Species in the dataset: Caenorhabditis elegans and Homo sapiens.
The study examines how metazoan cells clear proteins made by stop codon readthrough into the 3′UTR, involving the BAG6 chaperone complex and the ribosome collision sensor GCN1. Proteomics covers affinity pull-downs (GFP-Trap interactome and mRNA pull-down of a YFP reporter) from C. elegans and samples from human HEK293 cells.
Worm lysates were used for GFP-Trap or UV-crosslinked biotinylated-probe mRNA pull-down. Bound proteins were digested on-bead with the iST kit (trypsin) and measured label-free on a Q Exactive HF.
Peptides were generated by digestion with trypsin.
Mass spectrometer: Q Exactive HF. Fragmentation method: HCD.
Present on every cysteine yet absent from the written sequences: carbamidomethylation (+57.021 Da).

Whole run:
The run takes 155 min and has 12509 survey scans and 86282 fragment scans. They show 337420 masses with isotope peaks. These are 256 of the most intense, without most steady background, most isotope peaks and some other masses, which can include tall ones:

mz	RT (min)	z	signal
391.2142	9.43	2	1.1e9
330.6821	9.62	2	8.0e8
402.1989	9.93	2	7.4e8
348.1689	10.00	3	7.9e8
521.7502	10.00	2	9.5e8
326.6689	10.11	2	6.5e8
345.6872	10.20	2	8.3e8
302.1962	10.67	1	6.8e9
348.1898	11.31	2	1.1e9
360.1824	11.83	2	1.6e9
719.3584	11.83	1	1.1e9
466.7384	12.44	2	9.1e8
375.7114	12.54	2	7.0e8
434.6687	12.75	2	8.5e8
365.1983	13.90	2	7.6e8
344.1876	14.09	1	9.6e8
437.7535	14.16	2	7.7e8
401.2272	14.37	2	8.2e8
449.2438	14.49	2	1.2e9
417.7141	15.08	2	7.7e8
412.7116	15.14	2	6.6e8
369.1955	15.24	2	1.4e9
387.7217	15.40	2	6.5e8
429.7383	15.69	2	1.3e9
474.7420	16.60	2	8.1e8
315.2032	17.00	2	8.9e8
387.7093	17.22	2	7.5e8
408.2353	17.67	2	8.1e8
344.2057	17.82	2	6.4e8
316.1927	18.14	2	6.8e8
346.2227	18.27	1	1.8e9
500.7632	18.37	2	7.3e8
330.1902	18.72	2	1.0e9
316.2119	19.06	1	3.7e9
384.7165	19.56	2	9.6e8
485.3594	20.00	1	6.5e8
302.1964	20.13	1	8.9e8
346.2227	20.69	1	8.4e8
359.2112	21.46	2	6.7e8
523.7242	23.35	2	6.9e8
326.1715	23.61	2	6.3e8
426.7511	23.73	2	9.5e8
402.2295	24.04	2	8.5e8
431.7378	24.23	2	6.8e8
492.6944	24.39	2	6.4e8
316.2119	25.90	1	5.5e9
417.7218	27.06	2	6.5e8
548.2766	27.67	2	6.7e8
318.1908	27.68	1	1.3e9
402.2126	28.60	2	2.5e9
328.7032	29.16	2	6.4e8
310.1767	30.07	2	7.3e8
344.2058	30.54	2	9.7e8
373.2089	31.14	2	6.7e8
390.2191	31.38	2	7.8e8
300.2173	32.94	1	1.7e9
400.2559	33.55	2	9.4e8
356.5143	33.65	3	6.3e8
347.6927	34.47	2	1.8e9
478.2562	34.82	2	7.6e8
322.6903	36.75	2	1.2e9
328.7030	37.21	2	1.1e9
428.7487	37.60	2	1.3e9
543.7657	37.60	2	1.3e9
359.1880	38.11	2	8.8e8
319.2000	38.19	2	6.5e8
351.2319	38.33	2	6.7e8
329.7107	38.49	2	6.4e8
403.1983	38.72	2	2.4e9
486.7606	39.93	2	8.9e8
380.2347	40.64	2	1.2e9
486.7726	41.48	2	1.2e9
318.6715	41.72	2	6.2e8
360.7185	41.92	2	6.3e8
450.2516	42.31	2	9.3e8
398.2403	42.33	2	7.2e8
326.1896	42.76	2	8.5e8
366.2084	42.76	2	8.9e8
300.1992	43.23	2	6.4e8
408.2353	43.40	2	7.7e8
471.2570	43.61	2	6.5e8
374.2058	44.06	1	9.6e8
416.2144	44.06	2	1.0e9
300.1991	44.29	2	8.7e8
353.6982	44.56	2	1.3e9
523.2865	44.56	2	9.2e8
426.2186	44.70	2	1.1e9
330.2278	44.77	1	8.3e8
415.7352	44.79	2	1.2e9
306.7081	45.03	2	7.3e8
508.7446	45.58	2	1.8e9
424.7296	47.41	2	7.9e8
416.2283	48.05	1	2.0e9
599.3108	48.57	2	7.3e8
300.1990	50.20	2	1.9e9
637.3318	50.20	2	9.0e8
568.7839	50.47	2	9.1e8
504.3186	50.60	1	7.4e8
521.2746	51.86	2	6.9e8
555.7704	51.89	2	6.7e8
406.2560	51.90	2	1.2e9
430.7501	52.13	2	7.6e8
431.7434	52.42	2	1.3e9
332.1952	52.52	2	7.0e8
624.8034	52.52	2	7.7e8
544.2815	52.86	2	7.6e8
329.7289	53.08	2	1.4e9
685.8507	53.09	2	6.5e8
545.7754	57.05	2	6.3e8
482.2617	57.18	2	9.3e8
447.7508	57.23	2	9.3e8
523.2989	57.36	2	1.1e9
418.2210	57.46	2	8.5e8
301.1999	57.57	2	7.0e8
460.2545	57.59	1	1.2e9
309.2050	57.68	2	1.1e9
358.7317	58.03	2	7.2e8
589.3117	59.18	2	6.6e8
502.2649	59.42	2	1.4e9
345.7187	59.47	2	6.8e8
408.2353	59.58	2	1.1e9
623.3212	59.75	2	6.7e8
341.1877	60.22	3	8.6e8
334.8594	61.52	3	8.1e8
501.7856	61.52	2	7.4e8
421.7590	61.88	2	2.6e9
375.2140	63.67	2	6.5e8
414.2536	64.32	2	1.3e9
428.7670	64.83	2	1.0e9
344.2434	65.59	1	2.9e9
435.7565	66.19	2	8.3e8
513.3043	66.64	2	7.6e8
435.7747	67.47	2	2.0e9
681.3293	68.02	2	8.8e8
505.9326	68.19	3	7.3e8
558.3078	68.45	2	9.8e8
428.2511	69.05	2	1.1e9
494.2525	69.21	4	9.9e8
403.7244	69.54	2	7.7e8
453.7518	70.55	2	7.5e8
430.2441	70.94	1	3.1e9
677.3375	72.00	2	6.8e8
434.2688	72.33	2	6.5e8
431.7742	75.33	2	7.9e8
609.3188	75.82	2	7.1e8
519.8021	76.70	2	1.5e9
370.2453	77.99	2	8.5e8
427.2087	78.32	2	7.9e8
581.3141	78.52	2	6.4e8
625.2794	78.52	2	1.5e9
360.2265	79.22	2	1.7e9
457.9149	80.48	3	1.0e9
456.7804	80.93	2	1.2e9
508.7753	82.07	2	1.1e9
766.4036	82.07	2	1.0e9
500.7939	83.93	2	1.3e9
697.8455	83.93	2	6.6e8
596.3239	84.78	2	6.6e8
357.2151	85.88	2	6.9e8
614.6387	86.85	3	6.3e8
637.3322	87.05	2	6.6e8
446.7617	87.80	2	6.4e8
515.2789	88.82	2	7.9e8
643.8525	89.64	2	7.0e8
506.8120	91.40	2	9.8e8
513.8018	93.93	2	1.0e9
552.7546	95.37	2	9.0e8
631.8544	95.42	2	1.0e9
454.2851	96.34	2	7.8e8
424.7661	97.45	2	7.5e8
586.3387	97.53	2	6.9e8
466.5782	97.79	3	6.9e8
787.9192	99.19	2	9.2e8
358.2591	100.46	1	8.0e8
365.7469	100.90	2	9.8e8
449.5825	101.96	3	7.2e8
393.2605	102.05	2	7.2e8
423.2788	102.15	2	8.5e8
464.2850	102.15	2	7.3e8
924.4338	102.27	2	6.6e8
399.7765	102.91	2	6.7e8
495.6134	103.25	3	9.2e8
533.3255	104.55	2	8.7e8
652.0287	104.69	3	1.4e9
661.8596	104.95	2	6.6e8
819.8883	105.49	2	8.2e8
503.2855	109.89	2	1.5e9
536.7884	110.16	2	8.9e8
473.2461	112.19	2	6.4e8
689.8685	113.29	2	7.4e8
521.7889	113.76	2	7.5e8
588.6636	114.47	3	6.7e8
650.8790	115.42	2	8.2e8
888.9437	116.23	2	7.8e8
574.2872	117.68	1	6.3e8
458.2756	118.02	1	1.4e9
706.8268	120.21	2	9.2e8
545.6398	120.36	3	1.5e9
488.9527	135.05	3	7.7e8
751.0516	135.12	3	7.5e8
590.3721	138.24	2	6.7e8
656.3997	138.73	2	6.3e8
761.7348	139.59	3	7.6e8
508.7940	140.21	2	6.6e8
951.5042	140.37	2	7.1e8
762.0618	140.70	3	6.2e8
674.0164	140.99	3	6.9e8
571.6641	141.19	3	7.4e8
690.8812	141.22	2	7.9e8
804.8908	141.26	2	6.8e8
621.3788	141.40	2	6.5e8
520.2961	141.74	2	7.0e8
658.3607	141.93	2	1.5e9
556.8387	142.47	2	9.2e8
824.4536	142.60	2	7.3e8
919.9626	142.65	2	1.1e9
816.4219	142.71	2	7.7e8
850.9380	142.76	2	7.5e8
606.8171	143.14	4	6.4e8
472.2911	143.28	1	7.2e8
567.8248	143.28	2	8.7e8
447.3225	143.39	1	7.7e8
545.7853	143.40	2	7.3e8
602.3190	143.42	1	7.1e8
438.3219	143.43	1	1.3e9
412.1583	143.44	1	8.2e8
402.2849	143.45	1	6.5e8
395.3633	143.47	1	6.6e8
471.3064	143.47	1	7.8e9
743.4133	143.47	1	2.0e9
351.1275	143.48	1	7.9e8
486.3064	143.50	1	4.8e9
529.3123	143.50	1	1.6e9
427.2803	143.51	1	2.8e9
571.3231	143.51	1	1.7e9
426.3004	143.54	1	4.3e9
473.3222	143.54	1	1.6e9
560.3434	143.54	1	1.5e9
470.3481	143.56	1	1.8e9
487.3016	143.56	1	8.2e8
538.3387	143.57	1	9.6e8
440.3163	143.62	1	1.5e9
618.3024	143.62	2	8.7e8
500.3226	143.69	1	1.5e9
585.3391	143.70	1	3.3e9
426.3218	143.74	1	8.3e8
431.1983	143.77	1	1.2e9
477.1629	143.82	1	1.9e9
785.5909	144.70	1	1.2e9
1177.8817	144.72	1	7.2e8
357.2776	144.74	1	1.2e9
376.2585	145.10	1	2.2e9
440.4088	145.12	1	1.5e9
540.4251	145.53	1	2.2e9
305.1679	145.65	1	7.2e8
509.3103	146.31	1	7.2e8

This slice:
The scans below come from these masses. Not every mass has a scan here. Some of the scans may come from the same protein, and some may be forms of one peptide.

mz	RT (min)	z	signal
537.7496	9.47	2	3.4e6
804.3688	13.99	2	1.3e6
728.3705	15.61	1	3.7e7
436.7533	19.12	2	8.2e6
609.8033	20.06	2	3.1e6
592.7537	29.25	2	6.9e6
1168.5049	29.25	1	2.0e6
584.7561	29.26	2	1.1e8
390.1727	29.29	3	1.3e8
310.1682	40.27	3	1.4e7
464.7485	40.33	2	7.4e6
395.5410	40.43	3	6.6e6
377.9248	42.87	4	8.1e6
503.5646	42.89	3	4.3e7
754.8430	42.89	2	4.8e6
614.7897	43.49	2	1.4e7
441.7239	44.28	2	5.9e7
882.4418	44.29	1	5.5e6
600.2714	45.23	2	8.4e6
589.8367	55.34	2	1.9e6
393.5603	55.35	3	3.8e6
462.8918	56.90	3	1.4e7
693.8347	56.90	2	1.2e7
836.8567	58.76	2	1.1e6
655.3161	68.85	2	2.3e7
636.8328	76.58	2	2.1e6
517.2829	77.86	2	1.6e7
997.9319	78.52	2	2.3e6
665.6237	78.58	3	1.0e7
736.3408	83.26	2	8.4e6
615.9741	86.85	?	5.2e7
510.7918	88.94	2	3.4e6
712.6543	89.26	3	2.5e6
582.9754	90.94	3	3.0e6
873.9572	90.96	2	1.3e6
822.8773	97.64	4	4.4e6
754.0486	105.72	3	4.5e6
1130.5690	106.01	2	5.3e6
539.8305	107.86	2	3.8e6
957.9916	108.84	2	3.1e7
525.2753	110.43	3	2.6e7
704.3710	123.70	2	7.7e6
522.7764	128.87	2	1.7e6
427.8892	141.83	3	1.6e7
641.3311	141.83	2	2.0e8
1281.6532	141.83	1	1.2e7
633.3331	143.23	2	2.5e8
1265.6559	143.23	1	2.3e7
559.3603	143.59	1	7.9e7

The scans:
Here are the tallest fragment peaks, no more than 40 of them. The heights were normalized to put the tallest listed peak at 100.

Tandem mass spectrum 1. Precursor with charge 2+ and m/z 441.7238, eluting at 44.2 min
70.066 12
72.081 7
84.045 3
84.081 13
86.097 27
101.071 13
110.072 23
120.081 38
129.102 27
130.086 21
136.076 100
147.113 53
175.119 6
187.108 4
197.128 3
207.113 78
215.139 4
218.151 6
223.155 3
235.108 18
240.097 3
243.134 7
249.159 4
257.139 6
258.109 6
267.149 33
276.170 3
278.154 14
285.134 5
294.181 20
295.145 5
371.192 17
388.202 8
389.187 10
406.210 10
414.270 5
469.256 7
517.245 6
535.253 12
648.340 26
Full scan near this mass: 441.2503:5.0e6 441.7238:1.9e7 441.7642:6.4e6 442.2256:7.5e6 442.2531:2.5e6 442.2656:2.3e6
Peptide matches: {"AYLEQMK": "99%"}
Source protein: Sodium/potassium-transporting ATPase subunit beta-1 (nkb-1, Q93235)
Interpreted peaks: imm. E-H2O (84.045); imm. K-NH3 (84.081); imm. L/I (86.097); imm. Q (101.071); y1-H2O (129.102); y1-NH3 (130.086); imm. Y (136.076); y1 (147.113); a2 (207.113); int(LE-CO) (215.139); b2 (235.108); int(EQ-H2O) (240.097); int(LE) (243.134); int(EQ) (258.109); y2 (278.154); int(LEQ) (371.192); y3-H2O (388.202); y3-NH3 (389.187); y3 (406.210); y4-H2O (517.245); y4 (535.253); y5 (648.340)

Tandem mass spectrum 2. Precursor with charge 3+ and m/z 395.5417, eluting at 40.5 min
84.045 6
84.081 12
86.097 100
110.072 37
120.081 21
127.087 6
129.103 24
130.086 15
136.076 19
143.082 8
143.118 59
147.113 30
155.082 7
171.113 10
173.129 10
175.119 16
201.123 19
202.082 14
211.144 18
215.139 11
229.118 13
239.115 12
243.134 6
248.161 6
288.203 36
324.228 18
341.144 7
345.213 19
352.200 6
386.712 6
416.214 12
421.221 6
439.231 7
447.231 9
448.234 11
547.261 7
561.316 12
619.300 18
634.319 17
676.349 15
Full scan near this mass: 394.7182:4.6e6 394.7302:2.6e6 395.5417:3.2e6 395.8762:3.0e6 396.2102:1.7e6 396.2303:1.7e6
Peptide matches: {"VSNLHPDQFK": "60%"}
Source protein: Protein PAT1 homolog 1 (patr-1, Q20374), if the peptide is right
Interpreted peaks: imm. Q-NH3 (84.045); imm. K-NH3 (84.081); imm. L/I (86.097); imm. H (110.072); imm. F (120.081); y1-H2O (129.103); y1-NH3 (130.086); y1 (147.113); int(PDQ) (341.144); y5 (634.319)

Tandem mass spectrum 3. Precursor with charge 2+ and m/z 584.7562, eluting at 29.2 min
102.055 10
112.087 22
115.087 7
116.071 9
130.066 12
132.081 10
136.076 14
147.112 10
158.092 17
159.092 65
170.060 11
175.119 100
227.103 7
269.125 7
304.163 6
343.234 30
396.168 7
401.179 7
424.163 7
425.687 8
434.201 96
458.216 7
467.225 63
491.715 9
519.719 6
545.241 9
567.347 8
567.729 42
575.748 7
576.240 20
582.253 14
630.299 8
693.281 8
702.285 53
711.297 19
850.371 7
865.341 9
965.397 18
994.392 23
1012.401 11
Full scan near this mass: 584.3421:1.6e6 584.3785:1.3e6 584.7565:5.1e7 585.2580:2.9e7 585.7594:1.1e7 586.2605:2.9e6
Peptide matches: {"WDREDYER": "99%"}
Source protein: Large ribosomal subunit protein uL16 (rpl-10L, Q09533)
Interpreted peaks: imm. E (102.055); imm. R-NH3 (112.087); imm. Y (136.076); y1-NH3 (158.092); imm. W (159.092); y1 (175.119); y2 (304.163); int(DRE) (401.179); y6-NH3++ (425.687); y6++ (434.201); b3 (458.216); y3 (467.225); y7++ (491.715); prec-H2O++ (575.748); prec-NH3++ (576.240); y4 (582.253); y5-H2O (693.281); b5 (702.285); y5 (711.297); y6-NH3 (850.371); b6 (865.341); y7-NH3 (965.397); b7 (994.392)

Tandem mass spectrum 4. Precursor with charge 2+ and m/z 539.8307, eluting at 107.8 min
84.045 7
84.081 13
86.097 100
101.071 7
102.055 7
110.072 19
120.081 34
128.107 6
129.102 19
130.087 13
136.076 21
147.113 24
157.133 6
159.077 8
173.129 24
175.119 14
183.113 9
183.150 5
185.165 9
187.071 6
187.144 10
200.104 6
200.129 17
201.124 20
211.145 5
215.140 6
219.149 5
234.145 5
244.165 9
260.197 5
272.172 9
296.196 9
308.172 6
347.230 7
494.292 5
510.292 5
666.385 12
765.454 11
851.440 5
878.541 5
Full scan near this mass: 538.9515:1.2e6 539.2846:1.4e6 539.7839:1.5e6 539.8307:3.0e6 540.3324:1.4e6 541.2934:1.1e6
Peptide matches: {"VTIVGVYSIK": "99%"}
Source protein: DNA replication licensing factor mcm-5 (mcm-5, Q21902)
Interpreted peaks: imm. K-NH3 (84.081); imm. L/I (86.097); y1-H2O (129.102); y1-NH3 (130.087); imm. Y (136.076); y1 (147.113); a2 (173.129); b2-H2O (183.113); int(TI-CO) (187.144); b2 (201.124); int(TI) (215.140); y2 (260.197); b3-H2O (296.196); y3 (347.230); y4 (510.292); y6 (666.385); y7 (765.454); y8 (878.541)

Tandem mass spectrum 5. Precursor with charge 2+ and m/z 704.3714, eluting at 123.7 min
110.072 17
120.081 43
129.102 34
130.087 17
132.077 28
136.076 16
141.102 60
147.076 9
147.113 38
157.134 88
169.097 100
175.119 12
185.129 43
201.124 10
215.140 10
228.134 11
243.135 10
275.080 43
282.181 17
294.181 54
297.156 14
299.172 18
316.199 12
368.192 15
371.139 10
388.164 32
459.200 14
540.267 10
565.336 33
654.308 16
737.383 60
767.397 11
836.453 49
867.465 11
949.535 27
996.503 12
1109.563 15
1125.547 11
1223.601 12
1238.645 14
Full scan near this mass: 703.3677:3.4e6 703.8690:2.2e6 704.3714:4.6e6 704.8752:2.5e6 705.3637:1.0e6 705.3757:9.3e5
Peptide matches: {"AINCLVGDGTIFK": "99%"}
Source protein: Thioredoxin domain-containing protein (erp-44.1, Q304D5)
Interpreted peaks: imm. F (120.081); y1-H2O (129.102); y1-NH3 (130.087); y1 (147.113); a2 (157.134); b2 (185.129); int(TI) (215.140); int(IN) (228.134); int(NC) (275.080); y2 (294.181); b3 (299.172); int(INC) (388.164); b4 (459.200); y5 (565.336); y7 (737.383); y8 (836.453); y9 (949.535); y10 (1109.563); y11 (1223.601)

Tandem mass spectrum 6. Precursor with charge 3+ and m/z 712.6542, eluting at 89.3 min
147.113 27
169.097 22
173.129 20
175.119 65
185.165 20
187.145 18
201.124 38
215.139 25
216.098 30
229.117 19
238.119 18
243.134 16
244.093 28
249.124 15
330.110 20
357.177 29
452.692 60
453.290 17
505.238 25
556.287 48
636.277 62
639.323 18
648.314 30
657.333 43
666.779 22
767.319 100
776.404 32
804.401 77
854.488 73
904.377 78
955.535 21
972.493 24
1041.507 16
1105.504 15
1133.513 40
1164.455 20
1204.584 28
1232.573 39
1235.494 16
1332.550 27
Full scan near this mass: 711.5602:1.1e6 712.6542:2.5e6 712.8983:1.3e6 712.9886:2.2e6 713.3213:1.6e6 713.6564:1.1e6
Peptide matches: no confident match

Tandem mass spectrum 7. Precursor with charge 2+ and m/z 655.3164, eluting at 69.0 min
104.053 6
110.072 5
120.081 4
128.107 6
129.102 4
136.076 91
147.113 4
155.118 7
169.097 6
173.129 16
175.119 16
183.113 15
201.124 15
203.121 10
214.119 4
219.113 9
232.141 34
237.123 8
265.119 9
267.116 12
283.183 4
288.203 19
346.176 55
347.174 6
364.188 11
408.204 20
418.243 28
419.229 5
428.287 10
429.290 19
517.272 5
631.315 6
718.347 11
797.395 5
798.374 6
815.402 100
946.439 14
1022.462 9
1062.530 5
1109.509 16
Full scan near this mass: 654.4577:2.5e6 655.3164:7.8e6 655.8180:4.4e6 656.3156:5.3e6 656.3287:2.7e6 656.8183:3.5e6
Peptide matches: {"VTYMPSNGIDGR": "99%"}
Source protein: Sodium/potassium-transporting ATPase subunit beta-1 (nkb-1, Q93235)
Interpreted peaks: imm. M (104.053); imm. Y (136.076); a2 (173.129); y1 (175.119); b2-H2O (183.113); b2 (201.124); y2 (232.141); int(TY-CO) (237.123); int(TY) (265.119); b3-H2O (346.176); b3 (364.188); y8++ (408.204); y5 (517.272); y6 (631.315); y7 (718.347); y8-H2O (797.395); y8-NH3 (798.374); y8 (815.402); y9 (946.439); y10 (1109.509)

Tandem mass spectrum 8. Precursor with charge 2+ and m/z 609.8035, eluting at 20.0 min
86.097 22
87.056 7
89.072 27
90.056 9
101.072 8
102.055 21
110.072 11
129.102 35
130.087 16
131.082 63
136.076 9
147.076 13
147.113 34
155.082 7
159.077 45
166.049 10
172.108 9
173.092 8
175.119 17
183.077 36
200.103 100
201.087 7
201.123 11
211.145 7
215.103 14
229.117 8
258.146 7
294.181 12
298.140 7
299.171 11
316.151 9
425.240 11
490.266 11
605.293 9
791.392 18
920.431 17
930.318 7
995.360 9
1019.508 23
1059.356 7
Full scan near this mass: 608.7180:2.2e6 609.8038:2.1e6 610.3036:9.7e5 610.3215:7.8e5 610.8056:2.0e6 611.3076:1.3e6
Peptide matches: {"AQVESVDNQTK": "99%"}
Source protein: Protein PAT1 homolog 1 (patr-1, Q20374)
Interpreted peaks: imm. N (87.056); imm. Q (101.072); imm. E (102.055); y1-H2O (129.102); y1-NH3 (130.087); y1 (147.113); a2 (172.108); b2-NH3 (183.077); b2 (200.103); int(VES-H2O) (298.140); b3 (299.171); int(VES) (316.151); y4 (490.266); y5 (605.293); y7 (791.392); y8 (920.431); y9 (1019.508)

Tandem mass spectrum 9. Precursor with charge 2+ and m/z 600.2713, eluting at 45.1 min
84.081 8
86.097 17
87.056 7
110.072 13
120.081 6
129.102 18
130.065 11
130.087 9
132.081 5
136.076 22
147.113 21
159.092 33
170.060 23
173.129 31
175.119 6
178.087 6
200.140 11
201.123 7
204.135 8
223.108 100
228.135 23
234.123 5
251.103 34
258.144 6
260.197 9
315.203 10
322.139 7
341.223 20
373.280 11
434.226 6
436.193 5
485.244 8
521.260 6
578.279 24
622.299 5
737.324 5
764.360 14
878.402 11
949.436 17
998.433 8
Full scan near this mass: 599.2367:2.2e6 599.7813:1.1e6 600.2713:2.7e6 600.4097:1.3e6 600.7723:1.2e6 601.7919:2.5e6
Peptide matches: {"SYANWGSSAEK": "99%"}
Source protein: Transthyretin-like protein 3 (ttr-3, P34499)
Interpreted peaks: imm. K-NH3 (84.081); imm. N (87.056); y1-H2O (129.102); y1-NH3 (130.087); imm. Y (136.076); y1 (147.113); imm. W (159.092); a2 (223.108); b2 (251.103); y2-H2O (258.144); b3 (322.139); y4 (434.226); y5 (521.260); y6 (578.279); y7 (764.360); y8 (878.402); y9 (949.436)

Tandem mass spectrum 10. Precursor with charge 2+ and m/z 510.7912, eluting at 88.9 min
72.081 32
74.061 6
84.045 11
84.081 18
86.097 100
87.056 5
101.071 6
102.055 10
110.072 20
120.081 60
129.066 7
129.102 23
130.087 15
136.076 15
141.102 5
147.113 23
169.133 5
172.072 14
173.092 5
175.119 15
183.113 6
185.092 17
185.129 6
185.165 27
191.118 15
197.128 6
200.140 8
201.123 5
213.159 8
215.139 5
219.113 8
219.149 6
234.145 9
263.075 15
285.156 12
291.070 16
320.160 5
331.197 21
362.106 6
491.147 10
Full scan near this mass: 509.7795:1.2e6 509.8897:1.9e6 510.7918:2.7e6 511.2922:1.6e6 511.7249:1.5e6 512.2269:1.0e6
Peptide matches: {"FATSLGLPSK": "99%"}
Source protein: Protein PAT1 homolog 1 (patr-1, Q20374)
Interpreted peaks: imm. T (74.061); imm. K-NH3 (84.081); imm. L/I (86.097); imm. F (120.081); y1-H2O (129.102); y1-NH3 (130.087); y1 (147.113); int(AT) (173.092); int(SL-H2O) (183.113); int(PS) (185.092); a2 (191.118); int(SL) (201.123); b2 (219.113); y2 (234.145); b3 (320.160); y3 (331.197)

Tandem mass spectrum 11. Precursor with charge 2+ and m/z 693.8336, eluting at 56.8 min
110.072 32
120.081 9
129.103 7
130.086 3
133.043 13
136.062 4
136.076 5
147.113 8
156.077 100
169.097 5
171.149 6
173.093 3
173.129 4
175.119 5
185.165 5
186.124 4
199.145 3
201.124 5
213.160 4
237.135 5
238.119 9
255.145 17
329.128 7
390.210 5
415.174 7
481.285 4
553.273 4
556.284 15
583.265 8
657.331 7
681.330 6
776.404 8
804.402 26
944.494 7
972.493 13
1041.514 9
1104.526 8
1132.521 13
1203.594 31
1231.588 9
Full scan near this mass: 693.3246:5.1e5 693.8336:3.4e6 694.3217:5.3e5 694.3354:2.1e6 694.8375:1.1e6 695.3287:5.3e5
Peptide matches: {"RANVDTFPACVH": "99%"}
Source protein: Large ribosomal subunit protein uL16 (rpl-10L, Q09533)
Interpreted peaks: imm. H (110.072); imm. F (120.081); imm. C(cam) (133.043); y1 (156.077); int(PA) (169.097); y2-H2O (237.135); y2 (255.145); int(PAC) (329.128); y3 (415.174); b5 (556.284); y5 (583.265); b6 (657.331); a7 (776.404); b7 (804.402); a9 (944.494); b9 (972.493); a10 (1104.526); b10 (1132.521); a11 (1203.594); b11 (1231.588)

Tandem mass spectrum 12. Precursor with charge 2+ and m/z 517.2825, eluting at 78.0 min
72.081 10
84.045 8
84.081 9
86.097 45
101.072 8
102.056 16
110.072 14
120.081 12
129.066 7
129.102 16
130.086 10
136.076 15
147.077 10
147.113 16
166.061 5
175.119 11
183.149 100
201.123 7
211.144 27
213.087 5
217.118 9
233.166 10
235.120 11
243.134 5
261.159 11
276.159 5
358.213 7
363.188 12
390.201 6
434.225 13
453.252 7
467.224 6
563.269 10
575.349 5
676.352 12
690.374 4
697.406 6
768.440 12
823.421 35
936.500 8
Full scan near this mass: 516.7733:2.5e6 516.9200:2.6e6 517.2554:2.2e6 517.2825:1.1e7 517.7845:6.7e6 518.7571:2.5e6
Peptide matches: {"PIFLEASEK": "99%"}
Source protein: Thioredoxin domain-containing protein (erp-44.1, Q304D5)
Interpreted peaks: imm. E-H2O (84.045); imm. K-NH3 (84.081); imm. L/I (86.097); imm. E (102.056); imm. F (120.081); y1-H2O (129.102); y1-NH3 (130.086); y1 (147.113); a2 (183.149); b2 (211.144); int(IF-CO) (233.166); int(LE) (243.134); int(IF) (261.159); y2 (276.159); b3 (358.213); y3 (363.188); int(FLE) (390.201); y4 (434.225); y5 (563.269); y6 (676.352); y7 (823.421); y8 (936.500)

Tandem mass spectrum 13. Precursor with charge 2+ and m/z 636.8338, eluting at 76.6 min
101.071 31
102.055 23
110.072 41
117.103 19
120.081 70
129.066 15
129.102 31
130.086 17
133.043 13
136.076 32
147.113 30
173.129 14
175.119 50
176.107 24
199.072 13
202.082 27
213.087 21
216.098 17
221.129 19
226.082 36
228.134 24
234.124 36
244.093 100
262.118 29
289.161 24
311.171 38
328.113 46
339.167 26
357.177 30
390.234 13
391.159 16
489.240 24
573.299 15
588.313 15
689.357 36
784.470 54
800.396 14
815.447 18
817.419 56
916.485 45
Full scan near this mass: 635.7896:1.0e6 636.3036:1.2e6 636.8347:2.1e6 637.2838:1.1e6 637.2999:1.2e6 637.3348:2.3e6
Peptide matches: {"ENIVQTVAENR": "99%"}
Source protein: ATP-dependent RNA helicase A (rha-1, Q22307)
Interpreted peaks: imm. Q (101.071); a1 (102.055); y1 (175.119); a2 (216.098); b2-H2O (226.082); int(NI) (228.134); b2 (244.093); y2 (289.161); b3-H2O (339.167); b3 (357.177); y4 (489.240); y5 (588.313); y6 (689.357); y7-NH3 (800.396); y7 (817.419); y8 (916.485)

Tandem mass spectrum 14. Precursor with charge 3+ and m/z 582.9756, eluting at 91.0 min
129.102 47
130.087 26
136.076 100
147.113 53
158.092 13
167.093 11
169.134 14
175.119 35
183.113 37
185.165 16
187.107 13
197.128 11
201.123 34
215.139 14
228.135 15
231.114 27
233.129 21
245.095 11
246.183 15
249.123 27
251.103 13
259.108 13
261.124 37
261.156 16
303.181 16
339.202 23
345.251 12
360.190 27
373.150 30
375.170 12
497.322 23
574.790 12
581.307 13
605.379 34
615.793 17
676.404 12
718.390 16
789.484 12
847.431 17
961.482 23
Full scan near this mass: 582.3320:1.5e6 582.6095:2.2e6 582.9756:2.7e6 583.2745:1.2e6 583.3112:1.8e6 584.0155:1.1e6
Peptide matches: {"EVVTHGLENYPYVVK": "90%"}
Source protein: Probable type I inositol 1,4,5-trisphosphate 5-phosphatase (ipp-5, Q17848)
Interpreted peaks: y1-H2O (129.102); y1-NH3 (130.087); imm. Y (136.076); y1 (147.113); a2 (201.123); y2 (246.183); y5++ (303.181); y3 (345.251); int(PYV) (360.190); b7-H2O (718.390); b8-H2O (847.431); b9-H2O (961.482)

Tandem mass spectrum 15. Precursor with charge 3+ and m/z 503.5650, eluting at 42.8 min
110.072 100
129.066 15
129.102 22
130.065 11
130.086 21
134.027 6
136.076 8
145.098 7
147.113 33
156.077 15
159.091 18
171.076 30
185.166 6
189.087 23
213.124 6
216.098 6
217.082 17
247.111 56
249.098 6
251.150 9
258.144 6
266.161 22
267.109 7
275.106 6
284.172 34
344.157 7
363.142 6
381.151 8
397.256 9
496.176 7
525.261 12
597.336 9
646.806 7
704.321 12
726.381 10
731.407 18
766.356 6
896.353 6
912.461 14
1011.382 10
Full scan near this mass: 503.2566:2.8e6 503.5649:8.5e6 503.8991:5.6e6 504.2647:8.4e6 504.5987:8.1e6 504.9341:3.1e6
Peptide matches: {"TDNEHWEAEIHK": "99%"}
Source protein: L-lactate dehydrogenase (ldh-1, Q27888)
Interpreted peaks: imm. H (110.072); y1-H2O (129.102); y1-NH3 (130.086); y1 (147.113); imm. W (159.091); a2 (189.087); b2 (217.082); int(EH-H2O) (249.098); int(IH) (251.150); y2-H2O (266.161); int(EH) (267.109); y2 (284.172); int(NEH-H2O) (363.142); int(NEH) (381.151); y3 (397.256); int(DNEH) (496.176); y8++ (525.261); y5 (597.336); y10++ (646.806); y11++ (704.321); y6 (726.381); y7 (912.461)

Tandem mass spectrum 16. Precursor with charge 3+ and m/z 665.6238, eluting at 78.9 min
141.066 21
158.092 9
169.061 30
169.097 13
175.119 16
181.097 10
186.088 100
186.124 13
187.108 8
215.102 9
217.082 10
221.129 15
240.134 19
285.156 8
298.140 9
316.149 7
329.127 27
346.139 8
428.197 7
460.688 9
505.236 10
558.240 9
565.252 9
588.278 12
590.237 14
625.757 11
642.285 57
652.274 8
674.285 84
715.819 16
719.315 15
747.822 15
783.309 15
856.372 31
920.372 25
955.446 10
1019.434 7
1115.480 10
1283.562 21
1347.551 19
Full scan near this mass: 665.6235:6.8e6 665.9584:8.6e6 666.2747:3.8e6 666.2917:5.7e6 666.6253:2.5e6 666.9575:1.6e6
Peptide matches: {"ANVDTFPACVHMM[Oxidation]SNER": "95%"}
Source protein: Large ribosomal subunit protein uL16 (rpl-10L, Q09533)
Interpreted peaks: a2 (158.092); b2-NH3 (169.061); int(PA) (169.097); y1 (175.119); b2 (186.088); int(VD-CO) (187.108); int(VD) (215.102); int(DT) (217.082); b3 (285.156); int(VDT-H2O) (298.140); int(VDT) (316.149); int(PAC) (329.127); int(PACV) (428.197); y7++ (460.688); y4 (505.236); y9-CH4SO++ (558.240); int(PACVH) (565.252); y9++ (590.237); y10++ (625.757); y11-CH4SO++ (642.285); y5 (652.274); y11++ (674.285); y12-CH4SO++ (715.819); y6-CH4SO (719.315); y12++ (747.822); y6 (783.309); y7-CH4SO (856.372); y7 (920.372); y8-CH4SO (955.446); y8 (1019.434); y11-CH4SO (1283.562); y11 (1347.551)

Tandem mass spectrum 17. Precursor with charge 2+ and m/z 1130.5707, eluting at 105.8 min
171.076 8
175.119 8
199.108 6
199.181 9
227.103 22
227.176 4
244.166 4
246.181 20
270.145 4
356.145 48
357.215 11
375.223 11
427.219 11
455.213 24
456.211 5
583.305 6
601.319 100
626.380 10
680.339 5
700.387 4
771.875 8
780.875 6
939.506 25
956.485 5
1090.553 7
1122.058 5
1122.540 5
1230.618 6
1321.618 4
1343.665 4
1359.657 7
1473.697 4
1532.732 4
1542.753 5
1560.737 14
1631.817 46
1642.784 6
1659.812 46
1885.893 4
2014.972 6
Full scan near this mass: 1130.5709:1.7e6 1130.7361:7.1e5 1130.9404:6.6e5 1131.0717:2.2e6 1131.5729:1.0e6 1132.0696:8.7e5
Peptide matches: {"LIGWRPTDYQENSVPEEVK": "99%"}
Source protein: Sodium/potassium-transporting ATPase subunit beta-1 (nkb-1, Q93235)
Interpreted peaks: int(PT) (199.108); a2 (199.181); int(PE) (227.103); b2 (227.176); y2 (246.181); int(PEE) (356.145); y3-H2O (357.215); y3 (375.223); int(VPEE) (455.213); y5-H2O (583.305); y5 (601.319); b5 (626.380); b11++ (680.339); y6 (700.387); b13-H2O++ (771.875); b13++ (780.875); b8 (939.506); prec-NH3++ (1122.058); b10 (1230.618); y11 (1321.618); b11 (1359.657); b12 (1473.697); b13 (1560.737); a14 (1631.817); b14-NH3 (1642.784); b14 (1659.812); b16 (1885.893); b17 (2014.972)

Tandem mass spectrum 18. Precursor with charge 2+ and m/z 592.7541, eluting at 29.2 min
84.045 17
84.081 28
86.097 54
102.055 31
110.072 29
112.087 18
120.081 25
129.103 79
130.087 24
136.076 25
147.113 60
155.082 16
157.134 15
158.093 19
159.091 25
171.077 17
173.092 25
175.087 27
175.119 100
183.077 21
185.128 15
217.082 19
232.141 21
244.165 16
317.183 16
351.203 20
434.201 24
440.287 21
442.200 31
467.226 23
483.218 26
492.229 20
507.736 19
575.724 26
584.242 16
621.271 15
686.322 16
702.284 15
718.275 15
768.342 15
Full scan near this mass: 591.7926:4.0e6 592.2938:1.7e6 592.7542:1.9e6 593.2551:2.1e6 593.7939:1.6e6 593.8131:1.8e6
Peptide matches: {"EADTFESEEK": "35%", "W[Oxidation]DREDYER": "30%"}
Interpreted peaks (first sequence): imm. E-H2O (84.045); imm. K-NH3 (84.081); a1 (102.055); imm. F (120.081); y1-H2O (129.103); y1-NH3 (130.087); y1 (147.113); a2 (173.092); b2-H2O (183.077); y4 (492.229); prec-NH3++ (584.242); y5 (621.271); y6 (768.342)

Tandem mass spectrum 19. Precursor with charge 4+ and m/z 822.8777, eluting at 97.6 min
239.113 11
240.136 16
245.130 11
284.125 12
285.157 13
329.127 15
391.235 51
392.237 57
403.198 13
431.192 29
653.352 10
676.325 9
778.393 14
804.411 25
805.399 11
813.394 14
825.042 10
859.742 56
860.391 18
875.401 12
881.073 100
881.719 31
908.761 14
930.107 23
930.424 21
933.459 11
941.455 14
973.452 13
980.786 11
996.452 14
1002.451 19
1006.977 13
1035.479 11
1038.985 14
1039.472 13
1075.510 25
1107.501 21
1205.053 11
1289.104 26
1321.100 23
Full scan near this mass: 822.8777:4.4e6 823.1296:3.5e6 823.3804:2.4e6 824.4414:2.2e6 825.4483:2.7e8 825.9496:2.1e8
Against scan 16, this peptide measures about 1293.63 Da heavier. Shared peaks include scan 16's b3. Shifted by that mass, divided by the ion's charge: scan 16's y7++ to 1107.501 (y19++ here), y11++ to 1321.100 (y23++ here).
Peptide matches: {"ANVDTFPACVHMM[Oxidation]SNEREHLSSEALEAAR": "75%", "ANVDTFPACVHM[Oxidation]MSNEREHLSSEALEAAR": "10%"}
Source protein: Large ribosomal subunit protein uL16 (rpl-10L, Q09533)
Interpreted peaks (first sequence): b3 (285.157); int(PAC) (329.127); y21+++ (825.042); y23+++ (881.073); y24+++ (930.107); y9 (933.459); y17-CH4SO++ (941.455); y17++ (973.452); y18-CH4SO++ (1006.977); y18++ (1038.985); y19-CH4SO++ (1075.510); y19++ (1107.501); y23-CH4SO++ (1289.104); y23++ (1321.100)

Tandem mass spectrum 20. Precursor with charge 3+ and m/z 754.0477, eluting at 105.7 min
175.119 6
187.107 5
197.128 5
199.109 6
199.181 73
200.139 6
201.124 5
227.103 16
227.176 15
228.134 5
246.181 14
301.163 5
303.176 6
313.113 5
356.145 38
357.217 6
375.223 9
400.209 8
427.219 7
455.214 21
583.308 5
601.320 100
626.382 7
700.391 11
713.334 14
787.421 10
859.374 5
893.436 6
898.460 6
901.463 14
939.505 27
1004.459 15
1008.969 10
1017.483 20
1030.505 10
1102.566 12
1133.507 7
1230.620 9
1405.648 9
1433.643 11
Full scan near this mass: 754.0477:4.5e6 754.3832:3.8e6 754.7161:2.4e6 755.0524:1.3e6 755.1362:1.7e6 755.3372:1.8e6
Same neutral mass as scan 17, in a different charge state and at about the same time. Recurring here: scan 17's b2, b5, b8, b10, y2, y3, y5 and y6.
Peptide matches: {"LIGWRPTDYQENSVPEEVK": "99%"}
Source protein: Sodium/potassium-transporting ATPase subunit beta-1 (nkb-1, Q93235)
Interpreted peaks: int(SV) (187.107); int(VP) (197.128); int(PT) (199.109); a2 (199.181); int(PE) (227.103); b2 (227.176); y2 (246.181); y5++ (301.163); int(PEE) (356.145); y3-H2O (357.217); y3 (375.223); int(GWR) (400.209); int(VPEE) (455.214); y5-H2O (583.308); y5 (601.320); b5 (626.382); y6 (700.391); y7 (787.421); y8 (901.463); b8 (939.505); y17-NH3++ (1008.969); y17++ (1017.483); y9 (1030.505); b9 (1102.566); b10 (1230.620)

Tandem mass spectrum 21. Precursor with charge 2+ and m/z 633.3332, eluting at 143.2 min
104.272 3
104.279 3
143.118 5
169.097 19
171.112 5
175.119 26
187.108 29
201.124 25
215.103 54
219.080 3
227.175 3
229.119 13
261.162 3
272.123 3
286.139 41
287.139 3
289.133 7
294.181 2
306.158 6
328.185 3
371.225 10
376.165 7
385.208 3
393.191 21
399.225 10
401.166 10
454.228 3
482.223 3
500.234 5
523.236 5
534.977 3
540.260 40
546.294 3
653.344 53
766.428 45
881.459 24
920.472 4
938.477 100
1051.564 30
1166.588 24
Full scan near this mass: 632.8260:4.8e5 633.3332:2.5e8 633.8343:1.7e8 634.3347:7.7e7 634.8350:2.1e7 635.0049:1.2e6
Peptide matches: {"VDIGDILFSMR": "99%"}
Source protein: Large ribosomal subunit protein uL16 (rpl-10L, Q09533)
Interpreted peaks: int(IG-CO) (143.118); int(IG) (171.112); y1 (175.119); a2 (187.108); int(DI-CO) (201.124); b2 (215.103); int(SM) (219.080); int(IL) (227.175); int(DI) (229.119); int(LF) (261.162); int(DIG) (286.139); y2-NH3 (289.133); y2 (306.158); b3 (328.185); y3-NH3 (376.165); b4 (385.208); y3 (393.191); int(IGDI) (399.225); int(DIGD) (401.166); b5-H2O (482.223); b5 (500.234); y4-NH3 (523.236); y4 (540.260); y5 (653.344); y6 (766.428); y7 (881.459); y8-H2O (920.472); y8 (938.477); y9 (1051.564); y10 (1166.588)

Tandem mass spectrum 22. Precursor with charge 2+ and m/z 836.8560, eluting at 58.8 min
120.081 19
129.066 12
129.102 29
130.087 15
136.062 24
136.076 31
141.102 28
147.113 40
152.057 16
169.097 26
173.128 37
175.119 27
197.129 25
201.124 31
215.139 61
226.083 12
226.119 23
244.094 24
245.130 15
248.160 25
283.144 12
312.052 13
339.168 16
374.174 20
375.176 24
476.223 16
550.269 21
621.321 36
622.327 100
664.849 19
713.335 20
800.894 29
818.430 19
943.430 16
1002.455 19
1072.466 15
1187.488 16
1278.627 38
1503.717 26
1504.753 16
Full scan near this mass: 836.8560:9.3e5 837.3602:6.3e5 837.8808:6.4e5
Peptide matches: {"EINEDETEYGNMTK": "98%"}
Source protein: WD repeat-containing protein 74 (CELE_T06E6.1, O45757)
Interpreted peaks: y1-H2O (129.102); y1-NH3 (130.087); imm. Y (136.076); y1 (147.113); a2 (215.139); y2 (248.160); b3-H2O (339.168); y4-NH3 (476.223); y5 (550.269); y6 (713.335); y8 (943.430); y9 (1072.466); y10 (1187.488)

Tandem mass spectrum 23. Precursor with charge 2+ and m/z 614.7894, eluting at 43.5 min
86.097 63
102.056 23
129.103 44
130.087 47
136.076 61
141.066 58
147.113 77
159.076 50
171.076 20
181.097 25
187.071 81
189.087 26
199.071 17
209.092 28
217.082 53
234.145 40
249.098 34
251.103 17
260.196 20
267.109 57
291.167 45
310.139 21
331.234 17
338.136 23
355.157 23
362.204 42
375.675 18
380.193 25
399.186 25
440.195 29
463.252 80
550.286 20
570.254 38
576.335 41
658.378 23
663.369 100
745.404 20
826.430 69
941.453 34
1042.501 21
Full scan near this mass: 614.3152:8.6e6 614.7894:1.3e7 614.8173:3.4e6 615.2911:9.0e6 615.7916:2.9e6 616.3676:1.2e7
Peptide matches: {"ADTDYSITAGSK": "99%"}
Source protein: L-lactate dehydrogenase (ldh-1, Q27888)
Interpreted peaks: imm. L/I (86.097); y1-H2O (129.103); y1-NH3 (130.087); imm. Y (136.076); y1 (147.113); a2 (159.076); b2 (187.071); int(DT-CO) (189.087); int(DT-H2O) (199.071); int(DT) (217.082); y2 (234.145); int(YS) (251.103); y3 (291.167); y4 (362.204); y5 (463.252); y6 (576.335); y7 (663.369); y8 (826.430); y9 (941.453); y10 (1042.501)

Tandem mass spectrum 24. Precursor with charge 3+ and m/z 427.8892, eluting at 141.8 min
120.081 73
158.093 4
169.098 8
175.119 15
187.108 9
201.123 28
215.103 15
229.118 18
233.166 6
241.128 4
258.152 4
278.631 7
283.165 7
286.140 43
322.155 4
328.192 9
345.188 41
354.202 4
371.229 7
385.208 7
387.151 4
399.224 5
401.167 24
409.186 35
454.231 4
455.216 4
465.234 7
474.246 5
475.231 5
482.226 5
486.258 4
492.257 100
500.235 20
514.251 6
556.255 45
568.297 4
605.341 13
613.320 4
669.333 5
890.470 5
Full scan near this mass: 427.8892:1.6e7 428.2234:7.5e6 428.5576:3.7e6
Relative to scan 21, this peptide measures about 15.99 Da heavier. Recurring here: scan 21's b2, b4, b5 and y1. Shifted by that mass: that scan's y2 to 322.155, y3 to 409.186, y4 to 556.255, y5 to 669.333.
Peptide matches: {"VDIGDILFSM[Oxidation]R": "99%"}
Source protein: Large ribosomal subunit protein uL16 (rpl-10L, Q09533)
Interpreted peaks: imm. F (120.081); y1-NH3 (158.093); y1 (175.119); a2 (187.108); int(DI-CO) (201.123); b2 (215.103); int(DI) (229.118); y4++ (278.631); int(DIG) (286.140); y2 (322.155); y3-CH4SO (345.188); b4 (385.208); int(IGDI) (399.224); int(DIGD) (401.167); y3 (409.186); b5-H2O (482.226); y4-CH4SO (492.257); b5 (500.235); y4 (556.255); y5-CH4SO (605.341); b6 (613.320); y5 (669.333); y8-CH4SO (890.470)

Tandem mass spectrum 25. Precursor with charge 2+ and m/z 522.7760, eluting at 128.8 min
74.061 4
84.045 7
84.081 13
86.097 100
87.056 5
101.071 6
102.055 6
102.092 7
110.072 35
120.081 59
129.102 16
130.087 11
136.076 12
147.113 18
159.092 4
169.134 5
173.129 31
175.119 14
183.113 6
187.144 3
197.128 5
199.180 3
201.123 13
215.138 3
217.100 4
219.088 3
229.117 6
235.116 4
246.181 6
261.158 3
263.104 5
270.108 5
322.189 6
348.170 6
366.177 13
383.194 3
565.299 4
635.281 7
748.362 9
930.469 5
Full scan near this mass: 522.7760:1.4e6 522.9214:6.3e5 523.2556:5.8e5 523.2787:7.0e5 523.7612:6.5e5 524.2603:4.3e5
Peptide matches: {"FDM[Oxidation]IYIVK": "90%"}
Source protein: DNA replication licensing factor mcm-5 (mcm-5, Q21902)
Interpreted peaks: imm. K-NH3 (84.081); imm. L/I (86.097); imm. F (120.081); y1-H2O (129.102); y1-NH3 (130.087); imm. Y (136.076); y1 (147.113); y2 (246.181); b2 (263.104)

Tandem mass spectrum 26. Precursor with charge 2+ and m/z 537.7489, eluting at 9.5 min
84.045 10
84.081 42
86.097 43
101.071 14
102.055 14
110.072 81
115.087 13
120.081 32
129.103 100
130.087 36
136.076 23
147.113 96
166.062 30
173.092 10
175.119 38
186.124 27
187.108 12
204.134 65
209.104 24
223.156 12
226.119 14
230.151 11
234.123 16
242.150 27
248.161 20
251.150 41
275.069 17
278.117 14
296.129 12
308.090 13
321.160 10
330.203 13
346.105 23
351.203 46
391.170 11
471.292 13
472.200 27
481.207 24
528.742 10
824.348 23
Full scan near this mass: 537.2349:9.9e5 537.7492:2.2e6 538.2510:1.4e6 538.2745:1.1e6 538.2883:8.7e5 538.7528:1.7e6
Peptide matches: {"IHTCTEEGK": "99%"}
Source protein: Serine/threonine-protein kinase VRK1 (vrk-1, Q19848)
Interpreted peaks: imm. E-H2O (84.045); imm. K-NH3 (84.081); imm. L/I (86.097); imm. E (102.055); imm. H (110.072); y1-H2O (129.103); y1-NH3 (130.087); y1 (147.113); y2-H2O (186.124); y2-NH3 (187.108); y2 (204.134); a2 (223.156); b2 (251.150); y8-H2O++ (472.200); y8++ (481.207); prec-H2O++ (528.742); y7 (824.348)

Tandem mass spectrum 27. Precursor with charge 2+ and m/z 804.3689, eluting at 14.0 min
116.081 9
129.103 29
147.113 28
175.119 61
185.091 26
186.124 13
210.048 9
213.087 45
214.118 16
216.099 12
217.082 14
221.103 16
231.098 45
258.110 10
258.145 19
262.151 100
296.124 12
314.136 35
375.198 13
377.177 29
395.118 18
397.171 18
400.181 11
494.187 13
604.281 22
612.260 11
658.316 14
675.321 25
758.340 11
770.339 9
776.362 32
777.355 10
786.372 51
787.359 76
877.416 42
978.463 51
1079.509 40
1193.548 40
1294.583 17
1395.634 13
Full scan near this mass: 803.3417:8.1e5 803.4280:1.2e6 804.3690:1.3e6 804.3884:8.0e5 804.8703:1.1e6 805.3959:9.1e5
Peptide matches: {"PDTTNTTTTASNNNR": "99%"}
Source protein: Serine/threonine-protein phosphatase 2B catalytic subunit (tax-6, Q0G819)
Interpreted peaks: y1 (175.119); a2 (185.091); b2 (213.087); int(TN) (216.099); int(DT) (217.082); b3-H2O (296.124); b3 (314.136); b4-H2O (397.171); y5 (604.281); b6-H2O (612.260); y6 (675.321); y7-H2O (758.340); y7 (776.362); y8 (877.416); y9 (978.463); y10 (1079.509); y11 (1193.548); y12 (1294.583); y13 (1395.634)

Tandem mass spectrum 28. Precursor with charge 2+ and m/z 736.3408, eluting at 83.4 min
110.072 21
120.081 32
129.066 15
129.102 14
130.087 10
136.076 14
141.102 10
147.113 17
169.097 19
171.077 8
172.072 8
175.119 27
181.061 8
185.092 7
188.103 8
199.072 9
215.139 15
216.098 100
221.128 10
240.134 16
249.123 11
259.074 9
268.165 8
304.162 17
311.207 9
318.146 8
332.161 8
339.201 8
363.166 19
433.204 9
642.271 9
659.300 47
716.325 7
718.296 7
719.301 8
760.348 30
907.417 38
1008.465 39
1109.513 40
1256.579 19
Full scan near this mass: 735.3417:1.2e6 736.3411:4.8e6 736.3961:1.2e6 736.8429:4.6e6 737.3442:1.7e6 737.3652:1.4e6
Peptide matches: {"TNFTTFTPEEER": "99%"}
Source protein: DNA replication licensing factor mcm-5 (mcm-5, Q21902)
Interpreted peaks: imm. F (120.081); y1 (175.119); a2 (188.103); b2-NH3 (199.072); b2 (216.098); int(FT-CO) (221.128); int(FT) (249.123); y2 (304.162); b3 (363.166); y3 (433.204); y5-NH3 (642.271); y5 (659.300); y6 (760.348); y7 (907.417); y8 (1008.465); y9 (1109.513); y10 (1256.579)

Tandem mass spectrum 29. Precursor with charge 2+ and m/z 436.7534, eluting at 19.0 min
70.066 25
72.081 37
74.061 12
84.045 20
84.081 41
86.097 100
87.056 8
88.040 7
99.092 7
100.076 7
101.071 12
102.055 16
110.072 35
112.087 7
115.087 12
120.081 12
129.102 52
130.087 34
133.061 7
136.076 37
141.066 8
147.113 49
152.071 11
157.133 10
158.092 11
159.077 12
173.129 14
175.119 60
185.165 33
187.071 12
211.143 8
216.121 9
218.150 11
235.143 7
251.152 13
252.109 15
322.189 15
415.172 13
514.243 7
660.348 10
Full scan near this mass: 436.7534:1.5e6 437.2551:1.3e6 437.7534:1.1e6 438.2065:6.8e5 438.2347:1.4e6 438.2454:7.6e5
Peptide matches: {"LVNHYVK": "90%"}
Source protein: DNA replication licensing factor mcm-5 (mcm-5, Q21902)
Interpreted peaks: imm. V (72.081); imm. K-NH3 (84.081); imm. L/I (86.097); imm. N (87.056); imm. H (110.072); y1-H2O (129.102); y1-NH3 (130.087); imm. Y (136.076); y1 (147.113); a2 (185.165); int(NH) (252.109); int(NHY) (415.172); int(VNHY) (514.243); y5 (660.348)

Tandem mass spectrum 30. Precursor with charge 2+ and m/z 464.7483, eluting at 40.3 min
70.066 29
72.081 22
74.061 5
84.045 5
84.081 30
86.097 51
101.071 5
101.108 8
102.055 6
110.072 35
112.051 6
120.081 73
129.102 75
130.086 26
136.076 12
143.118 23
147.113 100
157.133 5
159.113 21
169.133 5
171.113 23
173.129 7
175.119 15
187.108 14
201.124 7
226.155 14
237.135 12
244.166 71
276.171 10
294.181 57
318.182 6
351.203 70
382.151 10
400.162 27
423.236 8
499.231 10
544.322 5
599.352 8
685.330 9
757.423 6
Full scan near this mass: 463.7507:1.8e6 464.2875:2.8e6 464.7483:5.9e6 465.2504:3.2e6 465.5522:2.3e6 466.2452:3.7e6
Peptide matches: {"SVVHFDPK": "98%"}
Source protein: Eukaryotic translation initiation factor 3 subunit C (eif-3.C, O02328)
Interpreted peaks: imm. P (70.066); imm. V (72.081); imm. K-NH3 (84.081); imm. K (101.108); imm. H (110.072); imm. F (120.081); y1-H2O (129.102); y1-NH3 (130.086); y1 (147.113); a2 (159.113); b2 (187.108); y2-H2O (226.155); int(VH) (237.135); y2 (244.166); int(HFD) (400.162); b4 (423.236); int(VHFD) (499.231); b6 (685.330)

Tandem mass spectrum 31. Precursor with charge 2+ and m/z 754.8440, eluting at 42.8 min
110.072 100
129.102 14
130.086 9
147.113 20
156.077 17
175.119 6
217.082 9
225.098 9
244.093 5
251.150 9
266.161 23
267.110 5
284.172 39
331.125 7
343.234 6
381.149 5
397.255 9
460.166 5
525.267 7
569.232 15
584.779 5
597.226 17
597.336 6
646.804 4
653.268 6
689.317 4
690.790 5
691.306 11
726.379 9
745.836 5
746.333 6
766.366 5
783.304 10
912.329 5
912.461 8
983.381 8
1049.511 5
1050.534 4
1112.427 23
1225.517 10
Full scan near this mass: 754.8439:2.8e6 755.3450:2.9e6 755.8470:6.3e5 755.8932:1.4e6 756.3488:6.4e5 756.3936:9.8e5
The same neutral mass as scan 15, in a different charge state and at about the same time. Recurring here: that scan's y1, y2, y3, y5, y6, y7, y8++ and y10++.
Peptide matches: {"TDNEHWEAEIHK": "99%"}
Source protein: L-lactate dehydrogenase (ldh-1, Q27888)
Interpreted peaks: imm. H (110.072); y1-H2O (129.102); y1-NH3 (130.086); y1 (147.113); b2 (217.082); int(NE) (244.093); int(IH) (251.150); y2-H2O (266.161); int(EH) (267.110); y2 (284.172); b3 (331.125); int(NEH) (381.149); y3 (397.255); b4 (460.166); y8++ (525.267); a5 (569.232); b5 (597.226); y5 (597.336); y10++ (646.804); y6 (726.379); prec-H2O++ (745.836); prec-NH3++ (746.333); b6 (783.304); y7 (912.461); b8 (983.381); y8 (1049.511); b9 (1112.427); b10 (1225.517)

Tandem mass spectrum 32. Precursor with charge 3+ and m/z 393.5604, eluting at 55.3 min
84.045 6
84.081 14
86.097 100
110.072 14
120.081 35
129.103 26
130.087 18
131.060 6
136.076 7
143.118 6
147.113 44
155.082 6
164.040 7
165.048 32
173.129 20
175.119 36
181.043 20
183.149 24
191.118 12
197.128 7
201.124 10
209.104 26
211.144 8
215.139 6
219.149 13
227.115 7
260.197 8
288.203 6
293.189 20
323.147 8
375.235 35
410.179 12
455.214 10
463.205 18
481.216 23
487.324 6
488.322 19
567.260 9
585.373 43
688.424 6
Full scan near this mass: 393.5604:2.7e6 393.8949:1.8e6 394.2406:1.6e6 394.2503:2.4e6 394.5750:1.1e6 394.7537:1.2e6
Peptide matches: {"AHNSAIPITVR": "99%"}
Source protein: DNA replication licensing factor mcm-5 (mcm-5, Q21902)
Interpreted peaks: imm. L/I (86.097); imm. H (110.072); int(TV-CO) (173.129); y1 (175.119); int(IP-CO) (183.149); int(IT-H2O) (197.128); int(TV) (201.124); b2 (209.104); int(IP) (211.144); int(IT) (215.139); y5++ (293.189); b3 (323.147); y3 (375.235); b4 (410.179); b5-H2O (463.205); b5 (481.216); y4 (488.322); y5 (585.373)

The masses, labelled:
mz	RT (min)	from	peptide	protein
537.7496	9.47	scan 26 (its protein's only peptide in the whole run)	IHTCTEEGK	vrk-1 (rests on one peptide)
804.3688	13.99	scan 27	PDTTNTTTTASNNNR	tax-6
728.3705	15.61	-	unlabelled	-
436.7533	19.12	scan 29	LVNHYVK	mcm-5
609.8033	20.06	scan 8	AQVESVDNQTK	patr-1
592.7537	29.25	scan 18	EADTFESEEK (only a guess)	-
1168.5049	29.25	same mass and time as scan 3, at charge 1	WDREDYER	rpl-10L
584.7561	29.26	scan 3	WDREDYER	rpl-10L
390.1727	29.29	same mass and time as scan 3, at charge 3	WDREDYER	rpl-10L
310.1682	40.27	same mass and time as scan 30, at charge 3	SVVHFDPK	eif-3.C
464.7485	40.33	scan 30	SVVHFDPK	eif-3.C
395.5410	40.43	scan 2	VSNLHPDQFK (uncertain)	patr-1, if the peptide is right
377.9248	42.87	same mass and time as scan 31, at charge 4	TDNEHWEAEIHK	ldh-1
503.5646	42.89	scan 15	TDNEHWEAEIHK	ldh-1
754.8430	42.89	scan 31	TDNEHWEAEIHK	ldh-1
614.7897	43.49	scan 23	ADTDYSITAGSK	ldh-1
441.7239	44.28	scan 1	AYLEQMK	nkb-1
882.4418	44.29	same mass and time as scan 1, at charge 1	AYLEQMK	nkb-1
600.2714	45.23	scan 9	SYANWGSSAEK	ttr-3
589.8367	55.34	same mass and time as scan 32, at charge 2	AHNSAIPITVR	mcm-5
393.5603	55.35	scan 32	AHNSAIPITVR	mcm-5
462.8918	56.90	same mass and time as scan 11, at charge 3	RANVDTFPACVH	rpl-10L
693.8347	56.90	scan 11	RANVDTFPACVH	rpl-10L
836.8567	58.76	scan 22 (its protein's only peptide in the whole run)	EINEDETEYGNMTK	WD repeat-containing protein 74 (O45757) (rests on one peptide)
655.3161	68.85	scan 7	VTYMPSNGIDGR	nkb-1
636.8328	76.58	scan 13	ENIVQTVAENR	rha-1
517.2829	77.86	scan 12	PIFLEASEK	erp-44.1
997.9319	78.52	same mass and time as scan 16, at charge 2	ANVDTFPACVHMM[Oxidation]SNER	rpl-10L
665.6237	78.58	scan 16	ANVDTFPACVHMM[Oxidation]SNER	rpl-10L
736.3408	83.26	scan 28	TNFTTFTPEEER	mcm-5
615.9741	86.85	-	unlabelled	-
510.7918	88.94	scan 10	FATSLGLPSK	patr-1
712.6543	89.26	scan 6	unlabelled	-
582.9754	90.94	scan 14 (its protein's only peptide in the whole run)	EVVTHGLENYPYVVK	ipp-5 (rests on one peptide)
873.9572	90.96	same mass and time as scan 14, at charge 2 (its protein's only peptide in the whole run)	EVVTHGLENYPYVVK	ipp-5 (rests on one peptide)
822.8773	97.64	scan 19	ANVDTFPACVHMM[Oxidation]SNEREHLSSEALEAAR (site uncertain)	rpl-10L
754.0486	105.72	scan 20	LIGWRPTDYQENSVPEEVK	nkb-1
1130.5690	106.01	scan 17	LIGWRPTDYQENSVPEEVK	nkb-1
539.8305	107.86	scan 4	VTIVGVYSIK	mcm-5
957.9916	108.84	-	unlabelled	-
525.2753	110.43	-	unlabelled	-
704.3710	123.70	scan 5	AINCLVGDGTIFK	erp-44.1
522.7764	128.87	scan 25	FDM[Oxidation]IYIVK	mcm-5
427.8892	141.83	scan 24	VDIGDILFSM[Oxidation]R	rpl-10L
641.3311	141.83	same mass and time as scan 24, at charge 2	VDIGDILFSM[Oxidation]R	rpl-10L
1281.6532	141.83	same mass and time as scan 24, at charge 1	VDIGDILFSM[Oxidation]R	rpl-10L
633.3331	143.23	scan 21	VDIGDILFSMR	rpl-10L
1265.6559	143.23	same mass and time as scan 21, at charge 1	VDIGDILFSMR	rpl-10L
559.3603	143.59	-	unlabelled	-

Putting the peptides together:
- Scans 1, 7, 17 and 20: 3 peptides of Sodium/potassium-transporting ATPase subunit beta-1 (nkb-1, Q93235). These scans cover residues 125-131, 198-216 and 242-253 of its 320 residues.
- Scans 3, 11, 16, 19, 21 and 24: 5 peptides of Large ribosomal subunit protein uL16 (rpl-10L, Q09533). These scans cover residues 40-69, 129-139 and 176-183 of its 214 residues.
- Scans 4, 25, 28, 29 and 32: 5 peptides of DNA replication licensing factor mcm-5 (mcm-5, Q21902). These scans cover residues 264-273, 308-319, 513-520, 602-608 and 625-635 of its 759 residues.
- Scans 5 and 12: 2 peptides of Thioredoxin domain-containing protein (erp-44.1, Q304D5). These scans cover residues 72-80 and 304-316 of its 411 residues.
- Scans 8 and 10: 2 peptides of Protein PAT1 homolog 1 (patr-1, Q20374). These scans cover residues 557-566 and 580-590 of its 833 residues. Scan 2 may belong here too.
- Scans 15, 23 and 31: 2 peptides of L-lactate dehydrogenase (ldh-1, Q27888). These scans cover residues 79-90 and 222-233 of its 333 residues.